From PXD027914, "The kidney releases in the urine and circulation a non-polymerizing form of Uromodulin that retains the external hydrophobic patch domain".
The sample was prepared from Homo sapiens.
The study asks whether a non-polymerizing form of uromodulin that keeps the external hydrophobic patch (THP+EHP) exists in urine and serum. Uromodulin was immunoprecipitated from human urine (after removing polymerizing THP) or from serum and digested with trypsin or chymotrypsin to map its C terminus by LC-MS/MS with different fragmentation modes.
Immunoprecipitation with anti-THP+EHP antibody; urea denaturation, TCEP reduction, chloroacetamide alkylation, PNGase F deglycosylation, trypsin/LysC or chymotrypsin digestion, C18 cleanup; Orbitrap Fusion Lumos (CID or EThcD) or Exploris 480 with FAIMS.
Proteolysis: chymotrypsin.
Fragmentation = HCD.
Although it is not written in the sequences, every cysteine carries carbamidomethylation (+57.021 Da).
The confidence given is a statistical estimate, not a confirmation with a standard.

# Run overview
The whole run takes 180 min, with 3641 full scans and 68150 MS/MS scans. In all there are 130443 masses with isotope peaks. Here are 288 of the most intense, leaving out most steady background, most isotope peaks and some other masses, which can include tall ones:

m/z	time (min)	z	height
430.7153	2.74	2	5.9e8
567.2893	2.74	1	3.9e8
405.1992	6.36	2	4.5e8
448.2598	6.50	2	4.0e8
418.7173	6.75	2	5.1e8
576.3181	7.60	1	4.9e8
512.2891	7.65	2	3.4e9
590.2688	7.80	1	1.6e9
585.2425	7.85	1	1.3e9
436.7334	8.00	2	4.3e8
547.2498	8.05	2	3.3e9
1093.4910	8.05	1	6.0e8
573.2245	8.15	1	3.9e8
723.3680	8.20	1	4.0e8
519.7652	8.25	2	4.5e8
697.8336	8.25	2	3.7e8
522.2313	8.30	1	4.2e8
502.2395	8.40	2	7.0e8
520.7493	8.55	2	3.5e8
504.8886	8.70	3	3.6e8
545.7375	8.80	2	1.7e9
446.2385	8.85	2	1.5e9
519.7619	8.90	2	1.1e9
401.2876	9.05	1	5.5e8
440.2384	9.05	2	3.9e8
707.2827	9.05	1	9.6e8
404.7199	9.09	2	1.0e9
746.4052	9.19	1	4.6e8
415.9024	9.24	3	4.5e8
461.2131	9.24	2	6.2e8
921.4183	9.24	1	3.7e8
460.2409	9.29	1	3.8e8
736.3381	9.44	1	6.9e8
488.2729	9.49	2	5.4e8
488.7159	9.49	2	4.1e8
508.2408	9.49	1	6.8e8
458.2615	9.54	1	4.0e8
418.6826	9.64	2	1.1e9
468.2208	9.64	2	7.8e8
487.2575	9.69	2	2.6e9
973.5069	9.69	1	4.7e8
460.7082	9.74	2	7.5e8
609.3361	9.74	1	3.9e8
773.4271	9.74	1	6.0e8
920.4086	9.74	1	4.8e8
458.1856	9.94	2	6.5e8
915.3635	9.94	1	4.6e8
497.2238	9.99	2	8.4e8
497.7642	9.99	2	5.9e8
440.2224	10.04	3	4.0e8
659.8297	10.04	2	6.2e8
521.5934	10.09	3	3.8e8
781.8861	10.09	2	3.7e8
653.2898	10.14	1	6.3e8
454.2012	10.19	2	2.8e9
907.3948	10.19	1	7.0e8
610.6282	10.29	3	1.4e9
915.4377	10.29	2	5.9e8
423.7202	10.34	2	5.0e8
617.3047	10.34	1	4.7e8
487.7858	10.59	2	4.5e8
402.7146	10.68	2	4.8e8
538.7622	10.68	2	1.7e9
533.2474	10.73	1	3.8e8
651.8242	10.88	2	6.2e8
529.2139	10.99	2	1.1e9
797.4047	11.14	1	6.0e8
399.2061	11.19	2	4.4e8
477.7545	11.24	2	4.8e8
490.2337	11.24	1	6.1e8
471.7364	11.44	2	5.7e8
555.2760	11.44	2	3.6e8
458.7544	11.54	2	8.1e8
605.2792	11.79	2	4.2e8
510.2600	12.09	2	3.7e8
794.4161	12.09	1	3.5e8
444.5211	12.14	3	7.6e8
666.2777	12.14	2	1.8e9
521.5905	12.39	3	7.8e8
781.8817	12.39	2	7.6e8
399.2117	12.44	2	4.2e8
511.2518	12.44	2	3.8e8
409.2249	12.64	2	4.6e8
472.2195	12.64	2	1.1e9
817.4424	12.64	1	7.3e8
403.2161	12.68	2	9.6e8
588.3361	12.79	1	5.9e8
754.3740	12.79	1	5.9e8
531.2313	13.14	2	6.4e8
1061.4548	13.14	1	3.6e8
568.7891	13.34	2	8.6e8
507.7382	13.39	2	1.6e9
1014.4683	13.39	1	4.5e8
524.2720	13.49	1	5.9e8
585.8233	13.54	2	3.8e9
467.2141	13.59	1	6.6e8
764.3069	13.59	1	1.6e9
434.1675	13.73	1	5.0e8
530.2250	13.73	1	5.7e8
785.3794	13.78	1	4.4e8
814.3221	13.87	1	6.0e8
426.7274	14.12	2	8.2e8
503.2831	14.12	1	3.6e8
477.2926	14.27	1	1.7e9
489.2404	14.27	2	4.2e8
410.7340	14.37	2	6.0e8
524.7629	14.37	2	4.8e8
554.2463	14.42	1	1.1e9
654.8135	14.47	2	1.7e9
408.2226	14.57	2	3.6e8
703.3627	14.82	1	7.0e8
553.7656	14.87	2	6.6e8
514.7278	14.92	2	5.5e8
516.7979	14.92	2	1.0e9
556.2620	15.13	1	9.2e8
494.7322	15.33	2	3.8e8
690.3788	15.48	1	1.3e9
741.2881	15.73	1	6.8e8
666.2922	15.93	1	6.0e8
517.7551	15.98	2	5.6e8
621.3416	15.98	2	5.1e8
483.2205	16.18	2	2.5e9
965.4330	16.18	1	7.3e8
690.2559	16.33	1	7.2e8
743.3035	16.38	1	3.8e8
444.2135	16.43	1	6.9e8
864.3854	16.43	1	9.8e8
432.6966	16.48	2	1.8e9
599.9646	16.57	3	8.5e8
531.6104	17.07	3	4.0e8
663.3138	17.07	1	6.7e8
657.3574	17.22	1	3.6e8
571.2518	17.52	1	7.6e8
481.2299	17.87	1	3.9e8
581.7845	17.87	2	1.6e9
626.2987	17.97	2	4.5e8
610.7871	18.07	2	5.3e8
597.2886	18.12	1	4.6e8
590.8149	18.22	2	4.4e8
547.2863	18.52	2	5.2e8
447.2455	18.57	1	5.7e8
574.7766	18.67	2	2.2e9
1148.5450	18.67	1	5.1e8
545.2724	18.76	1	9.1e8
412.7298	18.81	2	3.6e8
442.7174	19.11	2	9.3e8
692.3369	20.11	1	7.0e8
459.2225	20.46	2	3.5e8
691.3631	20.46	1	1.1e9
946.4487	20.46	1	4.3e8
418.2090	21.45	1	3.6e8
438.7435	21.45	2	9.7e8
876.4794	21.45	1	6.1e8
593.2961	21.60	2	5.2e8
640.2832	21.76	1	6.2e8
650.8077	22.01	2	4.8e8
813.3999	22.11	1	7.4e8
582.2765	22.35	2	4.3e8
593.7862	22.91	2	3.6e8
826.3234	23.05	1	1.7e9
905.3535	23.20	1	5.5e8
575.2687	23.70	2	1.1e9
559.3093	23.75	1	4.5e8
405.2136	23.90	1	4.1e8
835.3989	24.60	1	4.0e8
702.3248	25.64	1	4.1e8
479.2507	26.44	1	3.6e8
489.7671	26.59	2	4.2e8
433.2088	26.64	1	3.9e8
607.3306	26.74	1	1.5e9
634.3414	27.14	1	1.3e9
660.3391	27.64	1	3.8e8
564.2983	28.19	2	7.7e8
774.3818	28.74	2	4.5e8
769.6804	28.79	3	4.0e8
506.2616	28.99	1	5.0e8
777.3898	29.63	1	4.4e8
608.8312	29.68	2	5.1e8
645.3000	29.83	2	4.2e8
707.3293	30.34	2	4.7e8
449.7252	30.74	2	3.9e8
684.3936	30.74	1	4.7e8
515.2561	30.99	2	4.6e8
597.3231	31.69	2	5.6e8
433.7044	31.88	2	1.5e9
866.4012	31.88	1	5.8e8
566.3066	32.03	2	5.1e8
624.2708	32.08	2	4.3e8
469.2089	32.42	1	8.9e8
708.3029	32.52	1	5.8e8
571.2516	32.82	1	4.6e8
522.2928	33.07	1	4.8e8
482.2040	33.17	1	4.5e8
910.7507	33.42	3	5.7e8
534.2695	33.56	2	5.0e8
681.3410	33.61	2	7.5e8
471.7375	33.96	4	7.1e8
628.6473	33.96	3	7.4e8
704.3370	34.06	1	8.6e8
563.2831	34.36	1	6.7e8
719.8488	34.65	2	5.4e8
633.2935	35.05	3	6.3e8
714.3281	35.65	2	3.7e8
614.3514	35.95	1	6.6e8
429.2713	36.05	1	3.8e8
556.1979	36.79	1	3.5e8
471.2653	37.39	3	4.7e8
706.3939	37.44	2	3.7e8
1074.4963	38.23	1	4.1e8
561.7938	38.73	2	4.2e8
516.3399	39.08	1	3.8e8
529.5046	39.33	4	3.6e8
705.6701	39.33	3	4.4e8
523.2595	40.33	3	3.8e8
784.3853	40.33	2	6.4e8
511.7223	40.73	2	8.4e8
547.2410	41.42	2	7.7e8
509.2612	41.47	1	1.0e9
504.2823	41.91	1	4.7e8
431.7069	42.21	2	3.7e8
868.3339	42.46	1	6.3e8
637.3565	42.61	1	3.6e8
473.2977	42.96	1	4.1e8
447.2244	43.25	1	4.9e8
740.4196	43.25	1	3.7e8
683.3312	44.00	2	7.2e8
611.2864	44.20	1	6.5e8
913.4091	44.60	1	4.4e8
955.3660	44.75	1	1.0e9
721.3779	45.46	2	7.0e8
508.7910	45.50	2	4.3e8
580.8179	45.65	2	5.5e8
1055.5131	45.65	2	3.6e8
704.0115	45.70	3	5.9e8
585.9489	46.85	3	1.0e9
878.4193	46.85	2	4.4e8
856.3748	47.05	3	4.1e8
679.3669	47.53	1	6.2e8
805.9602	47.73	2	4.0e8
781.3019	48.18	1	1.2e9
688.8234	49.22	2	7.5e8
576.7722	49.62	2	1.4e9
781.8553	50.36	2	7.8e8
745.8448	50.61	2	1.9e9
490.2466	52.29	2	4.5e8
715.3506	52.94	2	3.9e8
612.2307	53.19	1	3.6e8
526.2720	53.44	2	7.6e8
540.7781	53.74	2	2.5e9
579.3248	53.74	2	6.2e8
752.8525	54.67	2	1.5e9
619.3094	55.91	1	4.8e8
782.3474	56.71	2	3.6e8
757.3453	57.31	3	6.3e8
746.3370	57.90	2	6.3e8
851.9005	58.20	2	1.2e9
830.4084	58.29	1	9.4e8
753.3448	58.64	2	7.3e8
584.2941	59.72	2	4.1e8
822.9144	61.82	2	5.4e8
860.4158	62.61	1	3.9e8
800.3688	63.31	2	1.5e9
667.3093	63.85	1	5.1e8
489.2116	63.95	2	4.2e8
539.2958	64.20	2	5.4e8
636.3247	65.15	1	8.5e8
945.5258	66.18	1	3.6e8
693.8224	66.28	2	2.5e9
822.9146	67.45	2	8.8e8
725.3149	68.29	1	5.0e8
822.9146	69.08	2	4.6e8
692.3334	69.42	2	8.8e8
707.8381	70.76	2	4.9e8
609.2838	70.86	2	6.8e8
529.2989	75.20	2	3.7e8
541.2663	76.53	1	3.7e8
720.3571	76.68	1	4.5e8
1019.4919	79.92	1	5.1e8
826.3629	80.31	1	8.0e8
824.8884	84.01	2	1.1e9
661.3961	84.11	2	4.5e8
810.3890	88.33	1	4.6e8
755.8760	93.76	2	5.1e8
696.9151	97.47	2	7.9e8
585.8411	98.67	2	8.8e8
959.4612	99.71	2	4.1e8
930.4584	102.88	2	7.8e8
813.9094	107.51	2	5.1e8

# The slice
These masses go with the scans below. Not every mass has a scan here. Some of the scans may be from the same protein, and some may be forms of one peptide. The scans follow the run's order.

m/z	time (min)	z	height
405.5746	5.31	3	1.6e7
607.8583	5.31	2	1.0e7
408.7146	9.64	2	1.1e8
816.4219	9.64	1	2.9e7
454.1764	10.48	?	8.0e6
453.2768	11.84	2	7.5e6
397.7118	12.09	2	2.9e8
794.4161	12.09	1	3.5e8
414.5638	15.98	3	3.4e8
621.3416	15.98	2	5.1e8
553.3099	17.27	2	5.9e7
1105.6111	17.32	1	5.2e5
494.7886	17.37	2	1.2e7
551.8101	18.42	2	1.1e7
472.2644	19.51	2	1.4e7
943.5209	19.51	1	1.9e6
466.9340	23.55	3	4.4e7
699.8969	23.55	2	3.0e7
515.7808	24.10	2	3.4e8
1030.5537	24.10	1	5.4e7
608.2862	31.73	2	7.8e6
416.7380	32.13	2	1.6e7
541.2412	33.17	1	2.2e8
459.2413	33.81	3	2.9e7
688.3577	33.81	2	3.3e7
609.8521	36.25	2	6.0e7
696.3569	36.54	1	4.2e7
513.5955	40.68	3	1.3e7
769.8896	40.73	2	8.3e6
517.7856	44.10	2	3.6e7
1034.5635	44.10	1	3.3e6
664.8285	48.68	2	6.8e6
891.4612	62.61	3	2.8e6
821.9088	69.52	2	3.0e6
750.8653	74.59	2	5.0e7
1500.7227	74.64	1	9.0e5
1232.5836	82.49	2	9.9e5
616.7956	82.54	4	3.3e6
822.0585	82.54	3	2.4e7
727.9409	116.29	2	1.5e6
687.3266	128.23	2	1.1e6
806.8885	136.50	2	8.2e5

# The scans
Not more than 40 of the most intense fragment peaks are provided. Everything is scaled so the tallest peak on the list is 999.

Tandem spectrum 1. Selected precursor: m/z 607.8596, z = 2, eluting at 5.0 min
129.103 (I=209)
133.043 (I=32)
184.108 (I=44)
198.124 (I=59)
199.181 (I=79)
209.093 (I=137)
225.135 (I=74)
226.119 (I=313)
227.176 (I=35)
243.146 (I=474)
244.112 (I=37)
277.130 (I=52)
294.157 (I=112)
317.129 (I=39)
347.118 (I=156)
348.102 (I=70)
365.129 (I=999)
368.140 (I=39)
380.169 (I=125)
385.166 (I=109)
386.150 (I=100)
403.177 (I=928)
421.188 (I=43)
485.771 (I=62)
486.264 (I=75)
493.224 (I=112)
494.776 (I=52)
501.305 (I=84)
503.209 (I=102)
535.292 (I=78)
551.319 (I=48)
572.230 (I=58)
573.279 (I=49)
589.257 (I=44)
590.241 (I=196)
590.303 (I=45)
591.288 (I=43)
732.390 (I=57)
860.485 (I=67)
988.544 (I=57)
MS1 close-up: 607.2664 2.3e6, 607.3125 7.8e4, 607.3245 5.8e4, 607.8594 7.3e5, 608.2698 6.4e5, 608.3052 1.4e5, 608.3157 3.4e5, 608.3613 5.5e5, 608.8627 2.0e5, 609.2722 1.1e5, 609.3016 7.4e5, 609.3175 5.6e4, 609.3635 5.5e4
Fragment annotation: y7 = 732.390, y8 = 860.485, y9 = 988.544, y9^2 = 494.776, y10^2 = 551.319, b2 = 227.176, y1-H2O = 129.103, y9-H2O^2 = 485.771, y9-NH3^2 = 486.264, a2 = 199.181
Sequence: LIQKKDEAAAK
Certainty: very likely, 90%
Alternative assignments: none found
Source protein: Solute carrier family 2, facilitated glucose transporter member 5 (SLC2A5, P22732)

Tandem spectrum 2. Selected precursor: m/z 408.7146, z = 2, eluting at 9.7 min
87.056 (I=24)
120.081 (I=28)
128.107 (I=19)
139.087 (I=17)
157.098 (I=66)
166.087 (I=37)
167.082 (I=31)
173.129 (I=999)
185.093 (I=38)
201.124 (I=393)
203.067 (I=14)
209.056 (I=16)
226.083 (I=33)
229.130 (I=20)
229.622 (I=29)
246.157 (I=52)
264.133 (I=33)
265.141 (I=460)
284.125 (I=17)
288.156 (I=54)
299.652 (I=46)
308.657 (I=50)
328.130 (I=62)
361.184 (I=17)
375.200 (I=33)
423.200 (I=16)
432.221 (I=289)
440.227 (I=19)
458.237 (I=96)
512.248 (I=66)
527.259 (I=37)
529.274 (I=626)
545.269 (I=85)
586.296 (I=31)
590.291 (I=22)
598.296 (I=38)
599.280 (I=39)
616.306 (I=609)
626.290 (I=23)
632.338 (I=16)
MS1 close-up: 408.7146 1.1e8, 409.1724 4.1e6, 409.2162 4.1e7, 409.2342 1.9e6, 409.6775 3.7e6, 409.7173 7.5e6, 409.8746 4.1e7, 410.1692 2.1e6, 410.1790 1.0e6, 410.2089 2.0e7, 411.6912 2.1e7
Fragment annotation: y2 = 246.157, y3 = 375.200, y4 = 432.221, y5 = 529.274, y5^2 = 265.141, y6 = 616.306, y6^2 = 308.657, b2 = 201.124, b3 = 288.156, y2-NH3 = 229.130, y5-NH3 = 512.248, y6-H2O = 598.296, y6-NH3 = 599.280, y6-H2O^2 = 299.652, a2 = 173.129, int. SP-CO = 157.098, int. SP-H2O = 167.082, int. SP = 185.093, int. PGE = 284.125, int. PGER = 440.227
Sequence: SLSPGERA
Certainty: near certain, 99%
Alternative assignments: none found
Source protein: Immunoglobulin kappa variable 3D-11 (IGKV3D-11, A0A0A0MRZ8) (or a close relative)

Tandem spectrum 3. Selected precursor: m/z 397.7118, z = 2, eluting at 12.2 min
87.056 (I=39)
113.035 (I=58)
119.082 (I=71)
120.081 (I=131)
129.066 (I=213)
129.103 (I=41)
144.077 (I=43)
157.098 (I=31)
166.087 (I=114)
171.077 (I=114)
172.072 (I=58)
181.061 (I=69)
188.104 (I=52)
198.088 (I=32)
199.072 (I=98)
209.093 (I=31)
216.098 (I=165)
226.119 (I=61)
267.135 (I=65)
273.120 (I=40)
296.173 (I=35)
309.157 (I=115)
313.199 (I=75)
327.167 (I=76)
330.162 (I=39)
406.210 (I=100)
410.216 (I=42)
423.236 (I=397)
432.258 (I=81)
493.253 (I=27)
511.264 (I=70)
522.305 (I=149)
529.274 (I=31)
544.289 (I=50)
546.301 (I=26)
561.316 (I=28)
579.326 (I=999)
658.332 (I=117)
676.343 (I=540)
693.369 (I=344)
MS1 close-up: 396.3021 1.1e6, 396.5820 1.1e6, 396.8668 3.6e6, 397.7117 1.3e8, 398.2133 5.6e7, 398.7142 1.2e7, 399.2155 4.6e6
Fragment annotation: y1 = 166.087, y2 = 267.135, y3 = 423.236, y4 = 522.305, y5 = 579.326, y6 = 693.369, b2 = 216.098, b3 = 273.120, y3-NH3 = 406.210, y5-H2O = 561.316, y6-NH3 = 676.343, b2-H2O = 198.088, b2-NH3 = 199.072, b5-NH3 = 511.264, a2 = 188.104, int. GV-CO = 129.103, int. NG-CO = 144.077, int. GV = 157.098, int. NG = 172.072, int. GVR = 313.199, imm(N) = 87.056, imm(F) = 120.081
Sequence: TNGVRTF
Certainty: near certain, 99%
Alternative assignments: none found

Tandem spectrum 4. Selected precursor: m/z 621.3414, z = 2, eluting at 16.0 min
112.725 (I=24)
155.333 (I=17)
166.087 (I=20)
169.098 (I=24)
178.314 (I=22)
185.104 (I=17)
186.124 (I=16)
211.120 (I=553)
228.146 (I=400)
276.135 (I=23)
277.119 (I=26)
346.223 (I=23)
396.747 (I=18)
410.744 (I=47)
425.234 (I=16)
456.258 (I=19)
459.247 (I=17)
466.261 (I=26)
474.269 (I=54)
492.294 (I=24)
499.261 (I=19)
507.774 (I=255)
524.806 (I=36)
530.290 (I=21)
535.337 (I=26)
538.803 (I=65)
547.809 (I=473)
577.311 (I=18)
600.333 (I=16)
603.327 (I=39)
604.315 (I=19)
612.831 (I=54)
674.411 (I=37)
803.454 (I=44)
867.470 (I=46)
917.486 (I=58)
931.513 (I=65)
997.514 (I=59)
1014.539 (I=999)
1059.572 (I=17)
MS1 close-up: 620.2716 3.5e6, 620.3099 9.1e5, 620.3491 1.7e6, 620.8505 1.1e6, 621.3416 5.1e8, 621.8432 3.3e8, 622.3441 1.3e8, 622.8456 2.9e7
Fragment annotation: y1 = 166.087, y7 = 917.486, y7^2 = 459.247, y8 = 1014.539, y8^2 = 507.774, b2 = 228.146, b5 = 535.337, b6^2 = 346.223, b7^2 = 410.744, b9^2 = 538.803, y2-H2O = 276.135, y2-NH3 = 277.119, y8-NH3 = 997.514, y8-NH3^2 = 499.261, y9-NH3^2 = 577.311, b2-NH3 = 211.120, b6-NH3 = 674.411, b7-NH3 = 803.454, b8-NH3 = 931.513, b8-NH3^2 = 466.261, b9-NH3 = 1059.572, b9-NH3^2 = 530.290, precursor-NH3^2 = 612.831
Sequence: ARPPLREQQF
Certainty: near certain, 99%
Alternative assignments: none found

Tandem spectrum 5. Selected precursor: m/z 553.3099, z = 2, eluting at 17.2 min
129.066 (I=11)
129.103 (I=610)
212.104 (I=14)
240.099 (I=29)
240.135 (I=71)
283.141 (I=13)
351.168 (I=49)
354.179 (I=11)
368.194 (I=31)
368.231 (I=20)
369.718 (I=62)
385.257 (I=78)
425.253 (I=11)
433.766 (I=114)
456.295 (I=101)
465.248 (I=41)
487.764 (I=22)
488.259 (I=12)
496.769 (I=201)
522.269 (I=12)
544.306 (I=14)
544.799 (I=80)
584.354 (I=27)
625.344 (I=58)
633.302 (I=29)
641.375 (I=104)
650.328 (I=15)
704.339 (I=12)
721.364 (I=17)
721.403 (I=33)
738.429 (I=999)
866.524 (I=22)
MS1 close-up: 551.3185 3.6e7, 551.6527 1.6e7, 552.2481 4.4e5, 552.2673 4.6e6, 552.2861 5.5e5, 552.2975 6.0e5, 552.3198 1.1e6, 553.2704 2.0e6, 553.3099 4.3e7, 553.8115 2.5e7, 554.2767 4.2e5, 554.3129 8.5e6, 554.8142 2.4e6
Fragment annotation: y3 = 385.257, y4 = 456.295, y5 = 584.354, y6 = 641.375, y7 = 738.429, y7^2 = 369.718, y8 = 866.524, y8^2 = 433.766, b2 = 240.099, b3 = 368.194, b4 = 465.248, b5 = 522.269, b6 = 650.328, b7 = 721.364, b9^2 = 487.764, y3-NH3 = 368.231, y7-NH3 = 721.403, y8-NH3^2 = 425.253, b3-NH3 = 351.168, b6-NH3 = 633.302, b7-NH3 = 704.339, a2 = 212.104, precursor-H2O^2 = 544.306, precursor-NH3^2 = 544.799, int. PGQ = 283.141, int. PGQA = 354.179
Sequence: [Gln->pyro-Glu]-QQKPGQAPRL
Certainty: near certain, 99%
Alternative assignments: none found
Source protein: Immunoglobulin kappa variable 3D-11 (IGKV3D-11, A0A0A0MRZ8) (or a close relative)

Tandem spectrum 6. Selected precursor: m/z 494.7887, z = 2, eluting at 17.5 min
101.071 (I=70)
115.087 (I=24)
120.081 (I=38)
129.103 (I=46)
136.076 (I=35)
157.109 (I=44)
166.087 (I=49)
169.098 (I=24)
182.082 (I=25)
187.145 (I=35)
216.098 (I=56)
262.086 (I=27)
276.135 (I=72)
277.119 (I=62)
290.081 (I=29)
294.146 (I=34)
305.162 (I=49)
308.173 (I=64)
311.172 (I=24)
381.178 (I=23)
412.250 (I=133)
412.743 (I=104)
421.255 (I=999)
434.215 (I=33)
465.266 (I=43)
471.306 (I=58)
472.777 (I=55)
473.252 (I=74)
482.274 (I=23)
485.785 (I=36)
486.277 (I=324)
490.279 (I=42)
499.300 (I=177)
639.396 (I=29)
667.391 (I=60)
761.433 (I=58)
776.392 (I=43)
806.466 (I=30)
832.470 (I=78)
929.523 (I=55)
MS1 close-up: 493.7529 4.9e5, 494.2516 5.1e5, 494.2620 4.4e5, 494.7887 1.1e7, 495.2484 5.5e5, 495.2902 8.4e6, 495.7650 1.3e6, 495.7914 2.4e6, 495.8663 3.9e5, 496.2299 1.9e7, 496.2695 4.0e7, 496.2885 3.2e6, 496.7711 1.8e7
Fragment annotation: y1 = 166.087, y4 = 490.279, y7 = 761.433, y8 = 832.470, b5 = 499.300, b7 = 667.391, b8^2 = 412.250, y2-NH3 = 305.162, y4-NH3 = 473.252, b5-NH3 = 482.274, b8-NH3 = 806.466, a5 = 471.306, a7 = 639.396, precursor-H2O^2 = 485.785, precursor-NH3^2 = 486.277, imm(F) = 120.081
Sequence: RATGIPARF
Certainty: near certain, 99%
Alternative assignments: none found
Source protein: Immunoglobulin kappa variable 3D-11 (IGKV3D-11, A0A0A0MRZ8) (or a close relative)

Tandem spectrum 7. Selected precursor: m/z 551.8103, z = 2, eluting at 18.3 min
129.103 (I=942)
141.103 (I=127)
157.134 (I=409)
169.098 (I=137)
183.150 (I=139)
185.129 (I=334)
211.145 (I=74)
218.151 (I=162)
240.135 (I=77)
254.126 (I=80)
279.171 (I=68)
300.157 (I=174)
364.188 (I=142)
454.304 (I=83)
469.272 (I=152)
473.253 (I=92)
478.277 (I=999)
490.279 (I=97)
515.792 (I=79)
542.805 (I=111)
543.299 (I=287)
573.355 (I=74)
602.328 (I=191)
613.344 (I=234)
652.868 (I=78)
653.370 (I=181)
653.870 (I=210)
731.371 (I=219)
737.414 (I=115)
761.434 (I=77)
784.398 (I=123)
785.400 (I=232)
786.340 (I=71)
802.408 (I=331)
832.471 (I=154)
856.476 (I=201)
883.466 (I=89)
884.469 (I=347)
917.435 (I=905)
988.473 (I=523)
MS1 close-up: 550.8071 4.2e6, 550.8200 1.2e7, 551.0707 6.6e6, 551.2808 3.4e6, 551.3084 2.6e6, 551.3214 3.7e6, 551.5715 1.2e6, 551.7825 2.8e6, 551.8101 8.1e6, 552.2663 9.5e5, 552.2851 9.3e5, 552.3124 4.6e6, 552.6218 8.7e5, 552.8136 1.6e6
Compared with scan 6, this peptide measures about 114.04 Da heavier. The peaks in common include that scan's y4, y7 and y8. Shifted by that mass, divided by the ion's charge: that scan's b5 to 613.344 (b6 here), b8^2 to 469.272 (b9^2 here).
Fragment annotation: y4 = 490.279, y7 = 761.434, y8 = 832.471, b6 = 613.344, b9^2 = 469.272, y4-NH3 = 473.253, b2-NH3 = 254.126, precursor-H2O^2 = 542.805, precursor-NH3^2 = 543.299
Sequence: NRATGIPARF
Certainty: very likely, 90%
Alternative assignments: none found
Source protein: Immunoglobulin kappa variable 3D-11 (IGKV3D-11, A0A0A0MRZ8) (or a close relative)

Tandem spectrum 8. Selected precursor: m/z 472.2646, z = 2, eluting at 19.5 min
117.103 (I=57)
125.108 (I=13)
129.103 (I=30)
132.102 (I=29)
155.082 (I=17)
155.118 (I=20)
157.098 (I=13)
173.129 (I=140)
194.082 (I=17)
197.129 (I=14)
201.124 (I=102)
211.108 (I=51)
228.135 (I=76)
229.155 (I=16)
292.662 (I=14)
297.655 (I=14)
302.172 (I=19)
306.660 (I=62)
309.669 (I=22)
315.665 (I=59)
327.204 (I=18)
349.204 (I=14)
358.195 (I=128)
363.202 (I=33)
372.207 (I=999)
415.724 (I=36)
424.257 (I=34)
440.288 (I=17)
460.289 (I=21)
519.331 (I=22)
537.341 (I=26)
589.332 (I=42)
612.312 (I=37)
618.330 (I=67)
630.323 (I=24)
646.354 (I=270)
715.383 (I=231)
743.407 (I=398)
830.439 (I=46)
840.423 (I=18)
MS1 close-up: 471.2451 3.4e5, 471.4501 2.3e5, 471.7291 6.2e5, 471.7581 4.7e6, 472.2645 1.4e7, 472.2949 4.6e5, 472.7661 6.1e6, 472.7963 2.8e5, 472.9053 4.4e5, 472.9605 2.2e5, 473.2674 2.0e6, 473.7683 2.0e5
Fragment annotation: y1 = 132.102, y4 = 460.289, y5 = 589.332, y6 = 646.354, y7 = 743.407, y7^2 = 372.207, y8 = 830.439, y8^2 = 415.724, b2 = 201.124, y7-H2O^2 = 363.202, a2 = 173.129, int. PG = 155.082, int. PGERAT = 612.312
Sequence: LSPGERATL
Certainty: near certain, 99%
Alternative assignments: none found
Source protein: Immunoglobulin kappa variable 3D-11 (IGKV3D-11, A0A0A0MRZ8) (or a close relative)

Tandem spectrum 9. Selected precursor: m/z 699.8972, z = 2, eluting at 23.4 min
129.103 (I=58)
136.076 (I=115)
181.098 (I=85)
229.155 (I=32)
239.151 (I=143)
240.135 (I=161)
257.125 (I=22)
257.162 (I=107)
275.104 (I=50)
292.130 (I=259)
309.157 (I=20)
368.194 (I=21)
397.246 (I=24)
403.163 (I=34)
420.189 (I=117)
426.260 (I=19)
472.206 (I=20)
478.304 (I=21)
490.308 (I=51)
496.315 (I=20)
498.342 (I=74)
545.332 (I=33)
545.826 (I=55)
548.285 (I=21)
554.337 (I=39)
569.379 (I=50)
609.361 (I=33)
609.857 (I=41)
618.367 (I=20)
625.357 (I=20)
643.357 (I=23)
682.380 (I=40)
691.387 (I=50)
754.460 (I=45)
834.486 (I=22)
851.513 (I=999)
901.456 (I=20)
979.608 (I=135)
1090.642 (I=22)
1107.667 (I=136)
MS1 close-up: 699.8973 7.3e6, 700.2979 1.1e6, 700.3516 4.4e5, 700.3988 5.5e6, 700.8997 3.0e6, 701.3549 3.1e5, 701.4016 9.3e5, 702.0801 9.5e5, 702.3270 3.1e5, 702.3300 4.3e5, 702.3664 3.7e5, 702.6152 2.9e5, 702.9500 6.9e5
Fragment annotation: y4 = 498.342, y5 = 569.379, y7 = 754.460, y8 = 851.513, y8^2 = 426.260, y9 = 979.608, y9^2 = 490.308, y10 = 1107.667, y10^2 = 554.337, y11^2 = 618.367, b2 = 292.130, b3 = 420.189, b4 = 548.285, b8 = 901.456, y8-NH3 = 834.486, y10-NH3 = 1090.642, y10-NH3^2 = 545.826, y11-NH3^2 = 609.857, b2-NH3 = 275.104, b3-NH3 = 403.163, precursor-NH3^2 = 691.387, int. QQ = 257.125, int. QK = 257.162, imm(Y) = 136.076
Sequence: YQQKPGQAPRLL
Certainty: near certain, 99%
Alternative assignments: none found
Source protein: Immunoglobulin kappa variable 3D-11 (IGKV3D-11, A0A0A0MRZ8) (or a close relative)

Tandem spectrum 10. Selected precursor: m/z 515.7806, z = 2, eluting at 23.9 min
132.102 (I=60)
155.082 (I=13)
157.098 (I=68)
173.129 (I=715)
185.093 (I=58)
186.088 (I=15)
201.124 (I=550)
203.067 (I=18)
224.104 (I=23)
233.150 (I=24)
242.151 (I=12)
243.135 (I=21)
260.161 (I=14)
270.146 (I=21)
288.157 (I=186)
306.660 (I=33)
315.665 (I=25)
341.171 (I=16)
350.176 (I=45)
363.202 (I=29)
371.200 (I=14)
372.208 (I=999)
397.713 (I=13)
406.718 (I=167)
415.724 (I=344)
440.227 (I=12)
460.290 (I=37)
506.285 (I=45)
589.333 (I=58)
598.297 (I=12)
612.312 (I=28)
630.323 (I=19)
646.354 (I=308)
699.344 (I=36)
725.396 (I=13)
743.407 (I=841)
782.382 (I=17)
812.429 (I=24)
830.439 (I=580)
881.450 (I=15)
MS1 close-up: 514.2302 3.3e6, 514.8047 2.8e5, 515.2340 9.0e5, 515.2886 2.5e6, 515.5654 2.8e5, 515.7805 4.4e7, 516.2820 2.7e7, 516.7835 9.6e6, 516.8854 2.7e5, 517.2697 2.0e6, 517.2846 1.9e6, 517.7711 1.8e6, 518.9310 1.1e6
Relative to scan 8, the neutral mass is about 87.03 Da heavier. Recurring here: that scan's y1, y4, y5, y6, y7, y7^2, y8 and y8^2. Shifted by that mass: that scan's b2 to 288.157 (b3 here).
Fragment annotation: y1 = 132.102, y2 = 233.150, y4 = 460.290, y5 = 589.333, y6 = 646.354, y7 = 743.407, y7^2 = 372.208, y8 = 830.439, y8^2 = 415.724, b2 = 201.124, b3 = 288.157, y7-H2O = 725.396, y7-H2O^2 = 363.202, y8-H2O = 812.429, y8-H2O^2 = 406.718, b3-H2O = 270.146, b9-H2O = 881.450, a2 = 173.129, a3 = 260.161, int. PG = 155.082, int. SP-CO = 157.098, int. SP = 185.093, int. PGER = 440.227, int. PGERAT = 612.312
Sequence: SLSPGERATL
Certainty: near certain, 99%
Alternative assignments: none found
Source protein: Immunoglobulin kappa variable 3D-11 (IGKV3D-11, A0A0A0MRZ8) (or a close relative)

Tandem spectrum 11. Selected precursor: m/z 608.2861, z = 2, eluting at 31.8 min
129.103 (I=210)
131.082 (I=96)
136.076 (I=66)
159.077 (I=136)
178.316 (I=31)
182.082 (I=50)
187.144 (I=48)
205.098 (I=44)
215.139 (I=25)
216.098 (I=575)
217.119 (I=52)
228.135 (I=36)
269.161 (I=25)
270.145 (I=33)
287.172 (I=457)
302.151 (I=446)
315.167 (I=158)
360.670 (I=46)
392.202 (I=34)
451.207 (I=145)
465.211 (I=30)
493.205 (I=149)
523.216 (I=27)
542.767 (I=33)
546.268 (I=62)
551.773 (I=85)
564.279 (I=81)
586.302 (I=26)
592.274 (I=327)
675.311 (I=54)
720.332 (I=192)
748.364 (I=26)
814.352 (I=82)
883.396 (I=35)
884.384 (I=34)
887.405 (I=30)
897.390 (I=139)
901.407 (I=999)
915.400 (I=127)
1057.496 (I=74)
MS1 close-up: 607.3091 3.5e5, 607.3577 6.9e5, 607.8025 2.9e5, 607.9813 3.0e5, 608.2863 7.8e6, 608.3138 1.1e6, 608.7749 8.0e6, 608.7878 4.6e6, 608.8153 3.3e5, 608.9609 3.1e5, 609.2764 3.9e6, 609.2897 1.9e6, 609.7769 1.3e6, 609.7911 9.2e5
Fragment annotation: y1 = 182.082, y4 = 546.268, y5 = 675.311, y7 = 901.407, y7^2 = 451.207, y9 = 1057.496, b2 = 159.077, b3 = 216.098, b4 = 315.167, y7-H2O = 883.396, y7-NH3 = 884.384, a2 = 131.082, a4 = 287.172, int. VQ = 228.135, int. PEEH = 493.205, int. PEEHV = 592.274, int. PEEHVQ = 720.332, imm(Y) = 136.076
Sequence: SAGVPEEHVQY
Certainty: near certain, 99%
Alternative assignments: none found
Source protein: Solute carrier family 2, facilitated glucose transporter member 5 (SLC2A5, P22732)

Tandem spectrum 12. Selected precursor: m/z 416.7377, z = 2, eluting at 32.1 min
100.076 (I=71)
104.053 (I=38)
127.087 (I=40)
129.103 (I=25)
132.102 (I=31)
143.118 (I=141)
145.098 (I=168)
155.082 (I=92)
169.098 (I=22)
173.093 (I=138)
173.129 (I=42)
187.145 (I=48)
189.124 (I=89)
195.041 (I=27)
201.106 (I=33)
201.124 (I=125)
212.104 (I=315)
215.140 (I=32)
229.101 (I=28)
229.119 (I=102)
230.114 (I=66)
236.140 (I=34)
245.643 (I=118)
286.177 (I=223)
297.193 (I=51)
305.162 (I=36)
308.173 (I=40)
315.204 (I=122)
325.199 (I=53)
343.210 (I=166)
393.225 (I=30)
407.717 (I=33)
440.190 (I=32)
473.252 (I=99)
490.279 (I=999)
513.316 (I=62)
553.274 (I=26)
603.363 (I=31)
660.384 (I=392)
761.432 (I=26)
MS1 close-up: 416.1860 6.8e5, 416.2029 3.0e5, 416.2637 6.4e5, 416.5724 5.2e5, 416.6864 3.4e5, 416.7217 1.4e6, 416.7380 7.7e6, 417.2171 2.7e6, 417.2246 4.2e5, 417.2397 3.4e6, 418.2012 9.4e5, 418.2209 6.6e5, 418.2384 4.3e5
Fragment annotation: y3 = 393.225, y4 = 490.279, y4^2 = 245.643, y5 = 603.363, y6 = 660.384, y7 = 761.432, b2 = 173.093, b3 = 230.114, y2-NH3 = 305.162, y4-NH3 = 473.252, b2-H2O = 155.082, b3-H2O = 212.104, a2 = 145.098, int. PA = 169.098, int. PAR = 325.199
Sequence: ATGIPARF
Certainty: near certain, 99%
Alternative assignments: none found
Source protein: Immunoglobulin kappa variable 3D-11 (IGKV3D-11, A0A0A0MRZ8) (or a close relative)

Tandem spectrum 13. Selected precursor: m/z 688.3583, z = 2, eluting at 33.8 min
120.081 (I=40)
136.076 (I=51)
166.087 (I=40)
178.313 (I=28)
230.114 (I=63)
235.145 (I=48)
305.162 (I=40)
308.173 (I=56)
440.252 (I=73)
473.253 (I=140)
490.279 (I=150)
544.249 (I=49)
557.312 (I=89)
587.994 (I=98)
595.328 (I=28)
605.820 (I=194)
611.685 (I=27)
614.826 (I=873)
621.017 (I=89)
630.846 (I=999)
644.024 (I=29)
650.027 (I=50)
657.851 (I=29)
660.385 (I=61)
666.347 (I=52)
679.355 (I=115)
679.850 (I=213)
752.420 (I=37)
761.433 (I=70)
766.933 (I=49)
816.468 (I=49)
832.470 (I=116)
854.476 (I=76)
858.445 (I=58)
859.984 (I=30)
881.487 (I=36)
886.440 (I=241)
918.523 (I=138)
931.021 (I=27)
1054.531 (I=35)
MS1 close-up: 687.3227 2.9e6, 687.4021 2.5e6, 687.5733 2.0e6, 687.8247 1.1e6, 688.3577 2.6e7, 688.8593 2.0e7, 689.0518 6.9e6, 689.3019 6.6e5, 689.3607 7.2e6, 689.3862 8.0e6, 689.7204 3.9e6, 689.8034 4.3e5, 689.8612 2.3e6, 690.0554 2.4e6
Against scan 7, this peptide measures about 273.10 Da heavier. Recurring here: scan 7's y4, y7 and y8. Moved by the same mass, divided by the ion's charge: that scan's b6 to 886.440 (b9 here), b9^2 to 605.820 (b12^2 here).
Fragment annotation: y1 = 166.087, y4 = 490.279, y6 = 660.385, y7 = 761.433, y8 = 832.470, y11^2 = 595.328, y12^2 = 630.846, b5 = 544.249, b9 = 886.440, b11 = 1054.531, b12^2 = 605.820, y2-NH3 = 305.162, y4-NH3 = 473.253, a9 = 858.445, precursor-H2O^2 = 679.355, precursor-NH3^2 = 679.850, int. ATG = 230.114, imm(F) = 120.081
Sequence: DASNRATGIPARF
Certainty: near certain, 99%
Alternative assignments: none found
Source protein: Immunoglobulin kappa variable 3D-11 (IGKV3D-11, A0A0A0MRZ8) (or a close relative)

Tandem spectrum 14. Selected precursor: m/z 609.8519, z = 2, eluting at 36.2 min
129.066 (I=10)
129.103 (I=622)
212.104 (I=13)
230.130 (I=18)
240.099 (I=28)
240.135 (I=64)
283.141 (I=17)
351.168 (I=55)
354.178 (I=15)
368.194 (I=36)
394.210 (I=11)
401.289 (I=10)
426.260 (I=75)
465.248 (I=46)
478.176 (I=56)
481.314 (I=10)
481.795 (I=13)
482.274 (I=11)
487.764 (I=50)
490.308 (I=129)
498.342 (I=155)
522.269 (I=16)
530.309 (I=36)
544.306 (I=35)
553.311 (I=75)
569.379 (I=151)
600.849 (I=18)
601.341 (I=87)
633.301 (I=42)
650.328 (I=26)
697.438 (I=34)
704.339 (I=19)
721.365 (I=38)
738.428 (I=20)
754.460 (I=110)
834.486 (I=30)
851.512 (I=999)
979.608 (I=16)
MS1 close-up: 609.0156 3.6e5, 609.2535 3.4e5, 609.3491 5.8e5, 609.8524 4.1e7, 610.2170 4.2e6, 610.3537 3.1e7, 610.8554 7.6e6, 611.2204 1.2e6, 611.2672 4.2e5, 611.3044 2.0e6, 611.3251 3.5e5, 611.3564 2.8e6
Relative to scan 5, this peptide measures about 113.08 Da heavier. Shared peaks include that scan's b2, b3, b4, b5, b6, b7 and b9^2. Shifted by that mass: that scan's y3 to 498.342 (y4 here), y4 to 569.379 (y5 here), y5 to 697.438 (y6 here), y6 to 754.460 (y7 here), y7 to 851.512 (y8 here).
Fragment annotation: y3 = 401.289, y4 = 498.342, y5 = 569.379, y6 = 697.438, y7 = 754.460, y8 = 851.512, y8^2 = 426.260, y9 = 979.608, y9^2 = 490.308, b2 = 240.099, b3 = 368.194, b4 = 465.248, b5 = 522.269, b6 = 650.328, b7 = 721.365, b9^2 = 487.764, b10^2 = 544.306, y4-NH3 = 481.314, y8-NH3 = 834.486, y9-NH3^2 = 481.795, b3-NH3 = 351.168, b6-NH3 = 633.301, b7-NH3 = 704.339, a2 = 212.104, precursor-H2O^2 = 600.849, precursor-NH3^2 = 601.341, int. PGQ = 283.141, int. PGQA = 354.178
Sequence: [Gln->pyro-Glu]-QQKPGQAPRLL
Certainty: near certain, 99%
Alternative assignments: none found
Source protein: Immunoglobulin kappa variable 3D-11 (IGKV3D-11, A0A0A0MRZ8) (or a close relative)

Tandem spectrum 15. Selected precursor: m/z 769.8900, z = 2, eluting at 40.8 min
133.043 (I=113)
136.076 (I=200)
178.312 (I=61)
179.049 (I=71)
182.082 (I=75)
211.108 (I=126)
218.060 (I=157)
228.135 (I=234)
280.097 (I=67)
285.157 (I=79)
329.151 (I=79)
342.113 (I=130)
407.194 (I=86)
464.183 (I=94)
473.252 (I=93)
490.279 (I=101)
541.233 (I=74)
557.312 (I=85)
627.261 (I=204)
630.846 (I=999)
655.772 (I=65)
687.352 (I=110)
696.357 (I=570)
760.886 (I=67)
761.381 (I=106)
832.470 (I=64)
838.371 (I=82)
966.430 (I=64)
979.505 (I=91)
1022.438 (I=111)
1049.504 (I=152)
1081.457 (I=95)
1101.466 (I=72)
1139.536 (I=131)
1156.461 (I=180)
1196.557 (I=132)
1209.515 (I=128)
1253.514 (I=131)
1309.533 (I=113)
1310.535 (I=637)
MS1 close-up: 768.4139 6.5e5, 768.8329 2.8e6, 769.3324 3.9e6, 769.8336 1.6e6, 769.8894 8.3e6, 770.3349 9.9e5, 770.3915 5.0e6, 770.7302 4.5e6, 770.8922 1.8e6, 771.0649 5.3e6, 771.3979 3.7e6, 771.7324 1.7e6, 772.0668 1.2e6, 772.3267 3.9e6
Compared with scan 13, this peptide measures about 163.06 Da heavier. The peaks in common include scan 13's y4, y8 and y12^2. Moved by the same mass, divided by the ion's charge: that scan's b9 to 1049.504 (b10 here), b12^2 to 687.352 (b13^2 here).
Fragment annotation: y4 = 490.279, y8 = 832.470, y12^2 = 630.846, b10 = 1049.504, b13^2 = 687.352, y4-NH3 = 473.252, precursor-H2O^2 = 760.886, precursor-NH3^2 = 761.381, imm(Y) = 136.076
Sequence: YDASNRATGIPARF
Certainty: very likely, 90%
Alternative assignments: none found
Source protein: Immunoglobulin kappa variable 3D-11 (IGKV3D-11, A0A0A0MRZ8) (or a close relative)

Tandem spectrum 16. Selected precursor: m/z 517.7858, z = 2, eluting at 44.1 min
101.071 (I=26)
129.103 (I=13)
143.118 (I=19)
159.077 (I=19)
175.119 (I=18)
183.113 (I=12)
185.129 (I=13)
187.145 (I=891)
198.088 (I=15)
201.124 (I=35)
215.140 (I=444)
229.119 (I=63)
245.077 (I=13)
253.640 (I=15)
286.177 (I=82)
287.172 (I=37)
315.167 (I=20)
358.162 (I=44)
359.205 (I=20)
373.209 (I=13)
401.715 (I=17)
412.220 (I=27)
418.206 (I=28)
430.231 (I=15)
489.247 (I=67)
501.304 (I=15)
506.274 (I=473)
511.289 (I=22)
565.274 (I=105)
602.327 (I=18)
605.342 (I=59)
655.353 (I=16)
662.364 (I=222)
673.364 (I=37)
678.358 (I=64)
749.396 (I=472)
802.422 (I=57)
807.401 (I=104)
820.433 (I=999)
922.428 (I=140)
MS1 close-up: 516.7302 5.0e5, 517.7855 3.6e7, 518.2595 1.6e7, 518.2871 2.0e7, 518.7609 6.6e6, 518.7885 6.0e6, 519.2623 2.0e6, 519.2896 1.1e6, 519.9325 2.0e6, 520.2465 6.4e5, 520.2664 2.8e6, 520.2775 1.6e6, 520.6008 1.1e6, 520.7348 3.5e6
Fragment annotation: y4 = 506.274, y5 = 605.342, y6 = 662.364, y7 = 749.396, y8 = 820.433, b2 = 215.140, b3 = 286.177, b4 = 373.209, b5 = 430.231, y4-NH3 = 489.247, y8-H2O = 802.422, y8-H2O^2 = 401.715, b5-H2O = 412.220, b6-H2O = 511.289, a2 = 187.145, int. AS = 159.077, int. LA = 185.129, int. ASGV = 315.167
Sequence: TLASGVPSRF
Certainty: near certain, 99%
Alternative assignments: none found

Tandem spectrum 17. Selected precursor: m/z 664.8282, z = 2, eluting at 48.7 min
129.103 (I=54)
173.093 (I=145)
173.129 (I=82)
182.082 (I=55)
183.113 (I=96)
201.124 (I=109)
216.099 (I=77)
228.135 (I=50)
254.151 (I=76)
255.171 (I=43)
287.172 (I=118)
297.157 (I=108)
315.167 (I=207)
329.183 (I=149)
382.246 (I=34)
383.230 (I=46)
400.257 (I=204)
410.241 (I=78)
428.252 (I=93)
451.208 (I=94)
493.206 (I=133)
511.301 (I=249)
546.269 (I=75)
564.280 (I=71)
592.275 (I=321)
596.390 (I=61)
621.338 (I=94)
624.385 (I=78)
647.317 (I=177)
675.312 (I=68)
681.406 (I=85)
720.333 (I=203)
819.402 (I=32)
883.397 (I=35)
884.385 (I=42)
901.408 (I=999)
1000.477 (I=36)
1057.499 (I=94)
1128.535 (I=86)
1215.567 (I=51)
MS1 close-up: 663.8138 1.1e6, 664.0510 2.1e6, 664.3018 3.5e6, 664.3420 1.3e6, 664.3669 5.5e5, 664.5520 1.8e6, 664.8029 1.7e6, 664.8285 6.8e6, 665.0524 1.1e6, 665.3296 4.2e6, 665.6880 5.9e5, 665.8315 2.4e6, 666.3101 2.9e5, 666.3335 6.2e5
Relative to scan 11, this peptide measures about 113.08 Da heavier. Recurring here: that scan's y1, y4, y5, y7, y7^2 and y9. Moved by the same mass: that scan's b3 to 329.183 (b4 here), b4 to 428.252 (b5 here).
Fragment annotation: y1 = 182.082, y4 = 546.269, y5 = 675.312, y7 = 901.408, y7^2 = 451.208, y8 = 1000.477, y9 = 1057.499, y10 = 1128.535, y11 = 1215.567, b2 = 201.124, b4 = 329.183, b5 = 428.252, y7-H2O = 883.397, y7-NH3 = 884.385, b2-H2O = 183.113, b3-H2O = 254.151, b5-H2O = 410.241, a2 = 173.129, a5 = 400.257, int. SAG = 216.099, int. VQ = 228.135, int. SAGV = 315.167, int. PEEH = 493.206, int. PEEHV = 592.275, int. PEEHVQ = 720.333
Sequence: LSAGVPEEHVQY
Certainty: near certain, 99%
Alternative assignments: none found
Source protein: Solute carrier family 2, facilitated glucose transporter member 5 (SLC2A5, P22732)

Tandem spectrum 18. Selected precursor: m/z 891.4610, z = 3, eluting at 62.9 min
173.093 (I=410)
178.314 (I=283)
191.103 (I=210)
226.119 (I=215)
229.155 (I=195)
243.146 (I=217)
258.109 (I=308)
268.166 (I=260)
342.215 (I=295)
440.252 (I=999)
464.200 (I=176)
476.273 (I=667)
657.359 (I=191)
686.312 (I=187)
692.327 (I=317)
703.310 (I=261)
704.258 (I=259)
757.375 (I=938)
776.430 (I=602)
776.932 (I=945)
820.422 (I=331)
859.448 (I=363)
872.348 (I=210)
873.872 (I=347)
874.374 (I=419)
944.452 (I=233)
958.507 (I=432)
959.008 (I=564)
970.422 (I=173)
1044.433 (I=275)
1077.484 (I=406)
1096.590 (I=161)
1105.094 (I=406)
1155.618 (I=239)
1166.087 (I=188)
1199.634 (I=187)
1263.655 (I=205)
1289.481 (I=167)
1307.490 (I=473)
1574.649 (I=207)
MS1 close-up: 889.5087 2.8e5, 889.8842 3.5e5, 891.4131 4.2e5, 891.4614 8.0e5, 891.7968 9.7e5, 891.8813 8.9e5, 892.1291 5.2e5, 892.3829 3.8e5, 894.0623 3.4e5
Fragment annotation: y4 = 464.200, y7 = 757.375, y20^2 = 1166.087, b2 = 243.146, b3 = 342.215, b6 = 657.359, b7 = 820.422, b16^2 = 958.507, b19^2 = 1105.094, b20^2 = 1155.618, b22^2 = 1263.655, y2-H2O = 258.109, b2-NH3 = 226.119, b19-NH3^2 = 1096.590, b16^2 isotope = 959.008
Sequence: NKVSEVYPEKEELKELPPVTSEQ
Certainty: very likely, 90%
Alternative assignments: none found
Source protein: Solute carrier family 2, facilitated glucose transporter member 5 (SLC2A5, P22732)

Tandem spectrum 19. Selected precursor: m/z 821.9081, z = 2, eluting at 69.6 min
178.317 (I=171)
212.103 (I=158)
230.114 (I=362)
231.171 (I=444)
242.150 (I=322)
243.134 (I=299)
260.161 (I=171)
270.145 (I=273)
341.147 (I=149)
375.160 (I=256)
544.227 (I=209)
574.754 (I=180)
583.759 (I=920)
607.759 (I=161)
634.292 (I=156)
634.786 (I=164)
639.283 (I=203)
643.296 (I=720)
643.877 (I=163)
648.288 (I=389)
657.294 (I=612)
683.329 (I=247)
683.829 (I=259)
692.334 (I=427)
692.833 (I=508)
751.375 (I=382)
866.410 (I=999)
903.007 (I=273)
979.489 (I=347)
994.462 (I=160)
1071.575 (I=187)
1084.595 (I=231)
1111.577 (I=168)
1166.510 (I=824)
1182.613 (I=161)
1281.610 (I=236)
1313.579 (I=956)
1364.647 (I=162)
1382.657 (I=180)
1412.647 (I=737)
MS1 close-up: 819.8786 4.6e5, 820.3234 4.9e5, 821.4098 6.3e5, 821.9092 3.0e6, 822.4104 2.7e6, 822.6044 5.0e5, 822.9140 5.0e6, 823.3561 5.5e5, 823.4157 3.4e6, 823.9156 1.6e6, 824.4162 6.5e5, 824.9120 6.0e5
Fragment annotation: y2 = 231.171, b9 = 866.410, b10 = 994.462, b12 = 1166.510, b12^2 = 583.759, b13 = 1313.579, b13^2 = 657.294, b14 = 1412.647, y12-NH3 = 1281.610, y13-NH3 = 1382.657, b12-H2O^2 = 574.754, b13-H2O^2 = 648.288
Sequence: VGSTPHGTEQGDFVVL
Certainty: very likely, 90%
Alternative assignments: none found
Source protein: Hexokinase-3 (HK3, P52790)

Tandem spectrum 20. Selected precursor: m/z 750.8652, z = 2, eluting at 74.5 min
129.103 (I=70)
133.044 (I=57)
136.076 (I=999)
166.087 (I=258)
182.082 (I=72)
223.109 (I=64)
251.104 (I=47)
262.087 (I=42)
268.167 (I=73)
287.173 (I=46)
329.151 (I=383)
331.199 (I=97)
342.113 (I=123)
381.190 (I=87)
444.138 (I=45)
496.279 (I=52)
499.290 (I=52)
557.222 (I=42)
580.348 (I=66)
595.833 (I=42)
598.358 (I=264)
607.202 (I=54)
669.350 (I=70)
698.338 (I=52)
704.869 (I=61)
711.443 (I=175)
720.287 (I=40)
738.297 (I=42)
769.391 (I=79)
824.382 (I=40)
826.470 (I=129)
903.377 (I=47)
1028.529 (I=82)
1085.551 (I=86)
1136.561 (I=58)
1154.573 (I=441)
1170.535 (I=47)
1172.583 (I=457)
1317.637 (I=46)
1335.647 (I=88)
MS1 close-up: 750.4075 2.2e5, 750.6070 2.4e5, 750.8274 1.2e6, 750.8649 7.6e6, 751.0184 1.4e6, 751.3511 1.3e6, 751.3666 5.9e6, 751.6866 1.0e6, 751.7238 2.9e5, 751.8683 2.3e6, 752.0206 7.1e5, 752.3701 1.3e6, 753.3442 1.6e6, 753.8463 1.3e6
Fragment annotation: y1 = 166.087, y2 = 329.151, y8 = 903.377, y11 = 1170.535, b3 = 331.199, b5 = 499.290, b6 = 598.358, b7 = 711.443, b8 = 826.470, b10 = 1028.529, b11 = 1085.551, b12 = 1172.583, b13 = 1335.647, b6-H2O = 580.348, b12-H2O = 1154.573, b13-H2O = 1317.637, int. SY-CO = 223.109, int. SY = 251.104, int. PAV = 268.167, int. PAVLD = 496.279, imm(Y) = 136.076
Sequence: KTTPAVLDSDGSYF
Certainty: near certain, 99%
Alternative assignments: none found

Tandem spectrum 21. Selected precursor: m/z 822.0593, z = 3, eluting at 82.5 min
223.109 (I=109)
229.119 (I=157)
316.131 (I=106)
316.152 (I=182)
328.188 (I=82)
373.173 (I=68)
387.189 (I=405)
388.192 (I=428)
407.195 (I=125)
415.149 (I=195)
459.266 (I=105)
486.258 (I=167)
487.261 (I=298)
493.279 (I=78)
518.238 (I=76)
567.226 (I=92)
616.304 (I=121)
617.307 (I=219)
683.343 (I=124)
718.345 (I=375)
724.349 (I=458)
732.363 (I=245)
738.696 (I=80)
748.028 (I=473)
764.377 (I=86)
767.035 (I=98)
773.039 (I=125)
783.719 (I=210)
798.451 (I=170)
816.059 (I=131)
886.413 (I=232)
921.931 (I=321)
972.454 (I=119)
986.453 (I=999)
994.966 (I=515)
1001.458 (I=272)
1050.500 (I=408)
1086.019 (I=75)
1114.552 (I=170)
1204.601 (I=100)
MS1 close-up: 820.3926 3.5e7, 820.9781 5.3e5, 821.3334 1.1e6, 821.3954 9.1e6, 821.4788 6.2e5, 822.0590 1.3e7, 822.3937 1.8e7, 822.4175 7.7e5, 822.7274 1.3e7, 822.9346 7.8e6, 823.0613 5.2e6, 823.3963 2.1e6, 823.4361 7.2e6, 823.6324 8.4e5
Fragment annotation: y2 = 223.109, y5 = 493.279, y13^2 = 732.363, y21^3 = 783.719, b9 = 1001.458, b10 = 1114.552, b13^2 = 764.377, b15^2 = 886.413, b16^2 = 921.931, b17^2 = 986.453, b18^2 = 1050.500, b19^2 = 1086.019, precursor-H2O^3 = 816.059
Sequence: DSVDREVAEIRQEDEAEKAAGF
Certainty: very likely, 90%
Alternative assignments: none found
Source protein: Solute carrier family 2, facilitated glucose transporter member 5 (SLC2A5, P22732)

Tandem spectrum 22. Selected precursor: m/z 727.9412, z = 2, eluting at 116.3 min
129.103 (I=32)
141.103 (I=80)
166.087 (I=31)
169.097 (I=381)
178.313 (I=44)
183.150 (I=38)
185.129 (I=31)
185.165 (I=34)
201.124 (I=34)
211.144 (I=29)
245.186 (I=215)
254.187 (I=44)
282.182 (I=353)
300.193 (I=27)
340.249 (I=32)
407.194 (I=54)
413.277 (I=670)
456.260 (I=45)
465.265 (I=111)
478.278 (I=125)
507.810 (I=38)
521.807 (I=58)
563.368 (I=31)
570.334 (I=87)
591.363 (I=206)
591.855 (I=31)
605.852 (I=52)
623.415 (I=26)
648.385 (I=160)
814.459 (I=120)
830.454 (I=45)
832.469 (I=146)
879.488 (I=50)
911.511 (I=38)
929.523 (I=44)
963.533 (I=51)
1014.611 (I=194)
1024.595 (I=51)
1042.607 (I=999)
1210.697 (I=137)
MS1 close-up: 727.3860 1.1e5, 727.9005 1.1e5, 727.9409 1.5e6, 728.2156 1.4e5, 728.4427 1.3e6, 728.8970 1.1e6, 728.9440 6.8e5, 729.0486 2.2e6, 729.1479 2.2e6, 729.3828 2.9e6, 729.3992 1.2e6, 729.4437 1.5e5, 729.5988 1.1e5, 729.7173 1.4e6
Fragment annotation: y2 = 245.186, y4 = 413.277, y6 = 623.415, b5 = 478.278, b6 = 591.363, b7 = 648.385, b9 = 832.469, b10 = 929.523, b10^2 = 465.265, b11 = 1042.607, b11^2 = 521.807, b12^2 = 570.334, b13 = 1210.697, b13^2 = 605.852, b9-H2O = 814.459, b10-H2O = 911.511, b10-H2O^2 = 456.260, b11-H2O = 1024.595, a2 = 185.165, a6 = 563.368, a11 = 1014.611, int. PA-CO = 141.103, int. PA = 169.097, int. PI-CO = 183.150, int. AL = 185.129, int. PI = 211.144, int. IPA = 282.182
Sequence: VIGHALGPSPIPALL
Certainty: near certain, 99%
Alternative assignments: none found
Source protein: Solute carrier family 2, facilitated glucose transporter member 5 (SLC2A5, P22732)

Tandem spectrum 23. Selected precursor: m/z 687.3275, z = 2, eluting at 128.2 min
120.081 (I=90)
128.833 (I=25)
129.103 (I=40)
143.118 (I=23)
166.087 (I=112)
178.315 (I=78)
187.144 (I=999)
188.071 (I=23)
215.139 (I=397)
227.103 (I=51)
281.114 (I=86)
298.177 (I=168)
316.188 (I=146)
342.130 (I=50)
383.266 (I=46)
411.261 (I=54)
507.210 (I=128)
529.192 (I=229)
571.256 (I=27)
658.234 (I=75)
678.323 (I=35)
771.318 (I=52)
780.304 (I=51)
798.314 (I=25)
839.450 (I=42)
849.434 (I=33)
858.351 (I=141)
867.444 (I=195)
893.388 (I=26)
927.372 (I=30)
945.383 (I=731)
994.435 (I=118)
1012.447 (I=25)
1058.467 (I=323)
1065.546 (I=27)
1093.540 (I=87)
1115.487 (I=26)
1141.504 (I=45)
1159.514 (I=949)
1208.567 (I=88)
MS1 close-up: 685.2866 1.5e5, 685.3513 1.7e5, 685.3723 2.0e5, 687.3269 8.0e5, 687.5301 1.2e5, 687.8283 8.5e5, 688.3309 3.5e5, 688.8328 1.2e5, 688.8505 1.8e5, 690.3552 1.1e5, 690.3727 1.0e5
Fragment annotation: y1 = 166.087, y2 = 281.114, y4 = 529.192, y5 = 658.234, y6 = 771.318, y7 = 858.351, y8 = 945.383, y9 = 1058.467, y10 = 1159.514, b2 = 215.139, b3 = 316.188, b10 = 1093.540, b11 = 1208.567, y8-H2O = 927.372, y10-H2O = 1141.504, b3-H2O = 298.177, b4-H2O = 411.261, a2 = 187.144, a10 = 1065.546, precursor-H2O^2 = 678.323, int. EP = 227.103, imm(F) = 120.081
Sequence: TLTISSLEPEDF with a sodium ion in place of a proton (+21.982 Da); the site is not settled
Certainty: very likely, 90%
Alternative assignments: none found
Source protein: Immunoglobulin kappa variable 3D-11 (IGKV3D-11, A0A0A0MRZ8) (or a close relative)

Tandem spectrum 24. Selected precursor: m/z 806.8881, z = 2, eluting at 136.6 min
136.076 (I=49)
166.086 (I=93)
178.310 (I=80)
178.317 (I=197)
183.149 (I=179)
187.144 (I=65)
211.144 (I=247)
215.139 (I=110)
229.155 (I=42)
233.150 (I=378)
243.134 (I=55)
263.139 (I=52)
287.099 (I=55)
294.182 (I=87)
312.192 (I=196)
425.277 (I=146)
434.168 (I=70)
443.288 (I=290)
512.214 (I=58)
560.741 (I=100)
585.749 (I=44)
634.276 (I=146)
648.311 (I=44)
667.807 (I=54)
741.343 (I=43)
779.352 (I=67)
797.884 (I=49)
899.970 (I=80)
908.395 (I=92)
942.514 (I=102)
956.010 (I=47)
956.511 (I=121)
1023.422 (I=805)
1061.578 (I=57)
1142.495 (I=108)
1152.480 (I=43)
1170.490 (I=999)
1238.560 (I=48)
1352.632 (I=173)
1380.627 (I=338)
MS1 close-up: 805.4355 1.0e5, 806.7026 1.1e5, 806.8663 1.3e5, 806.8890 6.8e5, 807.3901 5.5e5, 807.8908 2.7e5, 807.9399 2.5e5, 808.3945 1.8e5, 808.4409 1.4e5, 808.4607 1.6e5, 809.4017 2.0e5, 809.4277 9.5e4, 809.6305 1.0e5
Fragment annotation: y2 = 233.150, y4 = 443.288, b6 = 648.311, b7 = 779.352, b8 = 908.395, b9 = 1023.422, b9^2 = 512.214, b10 = 1170.490, b10^2 = 585.749, b11^2 = 634.276, b12 = 1380.627, b13^2 = 741.343, y2-H2O = 215.139, y4-H2O = 425.277, b10-H2O = 1152.480, a10 = 1142.495, a12 = 1352.632, precursor-H2O^2 = 797.884, int. PL-CO = 183.149, int. PL = 211.144, int. PLT-H2O = 294.182, int. PLT = 312.192
Sequence: GRTGEFMEDFPLTL
Certainty: near certain, 99%
Alternative assignments: none found
Source protein: Solute carrier family 2, facilitated glucose transporter member 5 (SLC2A5, P22732)

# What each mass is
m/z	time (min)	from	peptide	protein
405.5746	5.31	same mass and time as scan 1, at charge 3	LIQKKDEAAAK	SLC2A5
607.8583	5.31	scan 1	LIQKKDEAAAK	SLC2A5
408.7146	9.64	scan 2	SLSPGERA	IGKV3D-11 (or a close relative)
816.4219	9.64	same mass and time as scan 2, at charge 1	SLSPGERA	IGKV3D-11 (or a close relative)
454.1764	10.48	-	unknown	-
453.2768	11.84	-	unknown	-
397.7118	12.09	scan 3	TNGVRTF	-
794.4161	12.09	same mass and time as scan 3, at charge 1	TNGVRTF	-
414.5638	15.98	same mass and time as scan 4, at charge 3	ARPPLREQQF	-
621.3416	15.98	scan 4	ARPPLREQQF	-
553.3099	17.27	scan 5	[Gln->pyro-Glu]-QQKPGQAPRL	IGKV3D-11 (or a close relative)
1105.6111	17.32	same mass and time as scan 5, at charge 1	[Gln->pyro-Glu]-QQKPGQAPRL	IGKV3D-11 (or a close relative)
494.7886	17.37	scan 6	RATGIPARF	IGKV3D-11 (or a close relative)
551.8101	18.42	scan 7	NRATGIPARF	IGKV3D-11 (or a close relative)
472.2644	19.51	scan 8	LSPGERATL	IGKV3D-11 (or a close relative)
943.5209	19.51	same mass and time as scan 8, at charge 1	LSPGERATL	IGKV3D-11 (or a close relative)
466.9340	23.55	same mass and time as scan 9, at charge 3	YQQKPGQAPRLL	IGKV3D-11 (or a close relative)
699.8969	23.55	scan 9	YQQKPGQAPRLL	IGKV3D-11 (or a close relative)
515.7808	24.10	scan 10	SLSPGERATL	IGKV3D-11 (or a close relative)
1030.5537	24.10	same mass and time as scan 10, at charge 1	SLSPGERATL	IGKV3D-11 (or a close relative)
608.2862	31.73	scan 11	SAGVPEEHVQY	SLC2A5
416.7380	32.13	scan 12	ATGIPARF	IGKV3D-11 (or a close relative)
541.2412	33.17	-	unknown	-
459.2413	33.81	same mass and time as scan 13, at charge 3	DASNRATGIPARF	IGKV3D-11 (or a close relative)
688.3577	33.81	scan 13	DASNRATGIPARF	IGKV3D-11 (or a close relative)
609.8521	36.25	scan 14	[Gln->pyro-Glu]-QQKPGQAPRLL	IGKV3D-11 (or a close relative)
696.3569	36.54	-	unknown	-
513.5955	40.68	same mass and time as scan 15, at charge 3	YDASNRATGIPARF	IGKV3D-11 (or a close relative)
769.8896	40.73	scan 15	YDASNRATGIPARF	IGKV3D-11 (or a close relative)
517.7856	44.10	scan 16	TLASGVPSRF	-
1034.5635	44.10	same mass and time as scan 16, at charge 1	TLASGVPSRF	-
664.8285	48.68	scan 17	LSAGVPEEHVQY	SLC2A5
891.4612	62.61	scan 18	NKVSEVYPEKEELKELPPVTSEQ	SLC2A5
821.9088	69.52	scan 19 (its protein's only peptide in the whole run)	VGSTPHGTEQGDFVVL	HK3 (rests on one peptide)
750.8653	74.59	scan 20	KTTPAVLDSDGSYF	-
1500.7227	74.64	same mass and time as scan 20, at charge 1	KTTPAVLDSDGSYF	-
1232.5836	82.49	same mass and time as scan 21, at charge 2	DSVDREVAEIRQEDEAEKAAGF	SLC2A5
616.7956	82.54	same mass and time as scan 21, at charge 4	DSVDREVAEIRQEDEAEKAAGF	SLC2A5
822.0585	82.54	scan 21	DSVDREVAEIRQEDEAEKAAGF	SLC2A5
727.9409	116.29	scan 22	VIGHALGPSPIPALL	SLC2A5
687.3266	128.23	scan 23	TLTISSLEPEDF with a sodium ion in place of a proton (+21.982 Da) (unlocalised)	IGKV3D-11 (or a close relative)
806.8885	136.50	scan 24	GRTGEFMEDFPLTL	SLC2A5

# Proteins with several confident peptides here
- Scans 1, 11, 17, 18, 21, 22 and 24: 7 peptides of Solute carrier family 2, facilitated glucose transporter member 5 (SLC2A5, P22732). These scans cover residues 56-69, 221-231, 241-262, 305-316, 384-398 and 479-501 of its 501 residues.
- Scans 2, 5, 6, 7, 8, 9, 10, 12, 13, 14, 15 and 23: 12 peptides of Immunoglobulin kappa variable 3D-11 (IGKV3D-11, A0A0A0MRZ8). These scans cover residues 32-41, 56-67, 69-82 and 92-103 of its 115 residues. Each could also come from a close relative.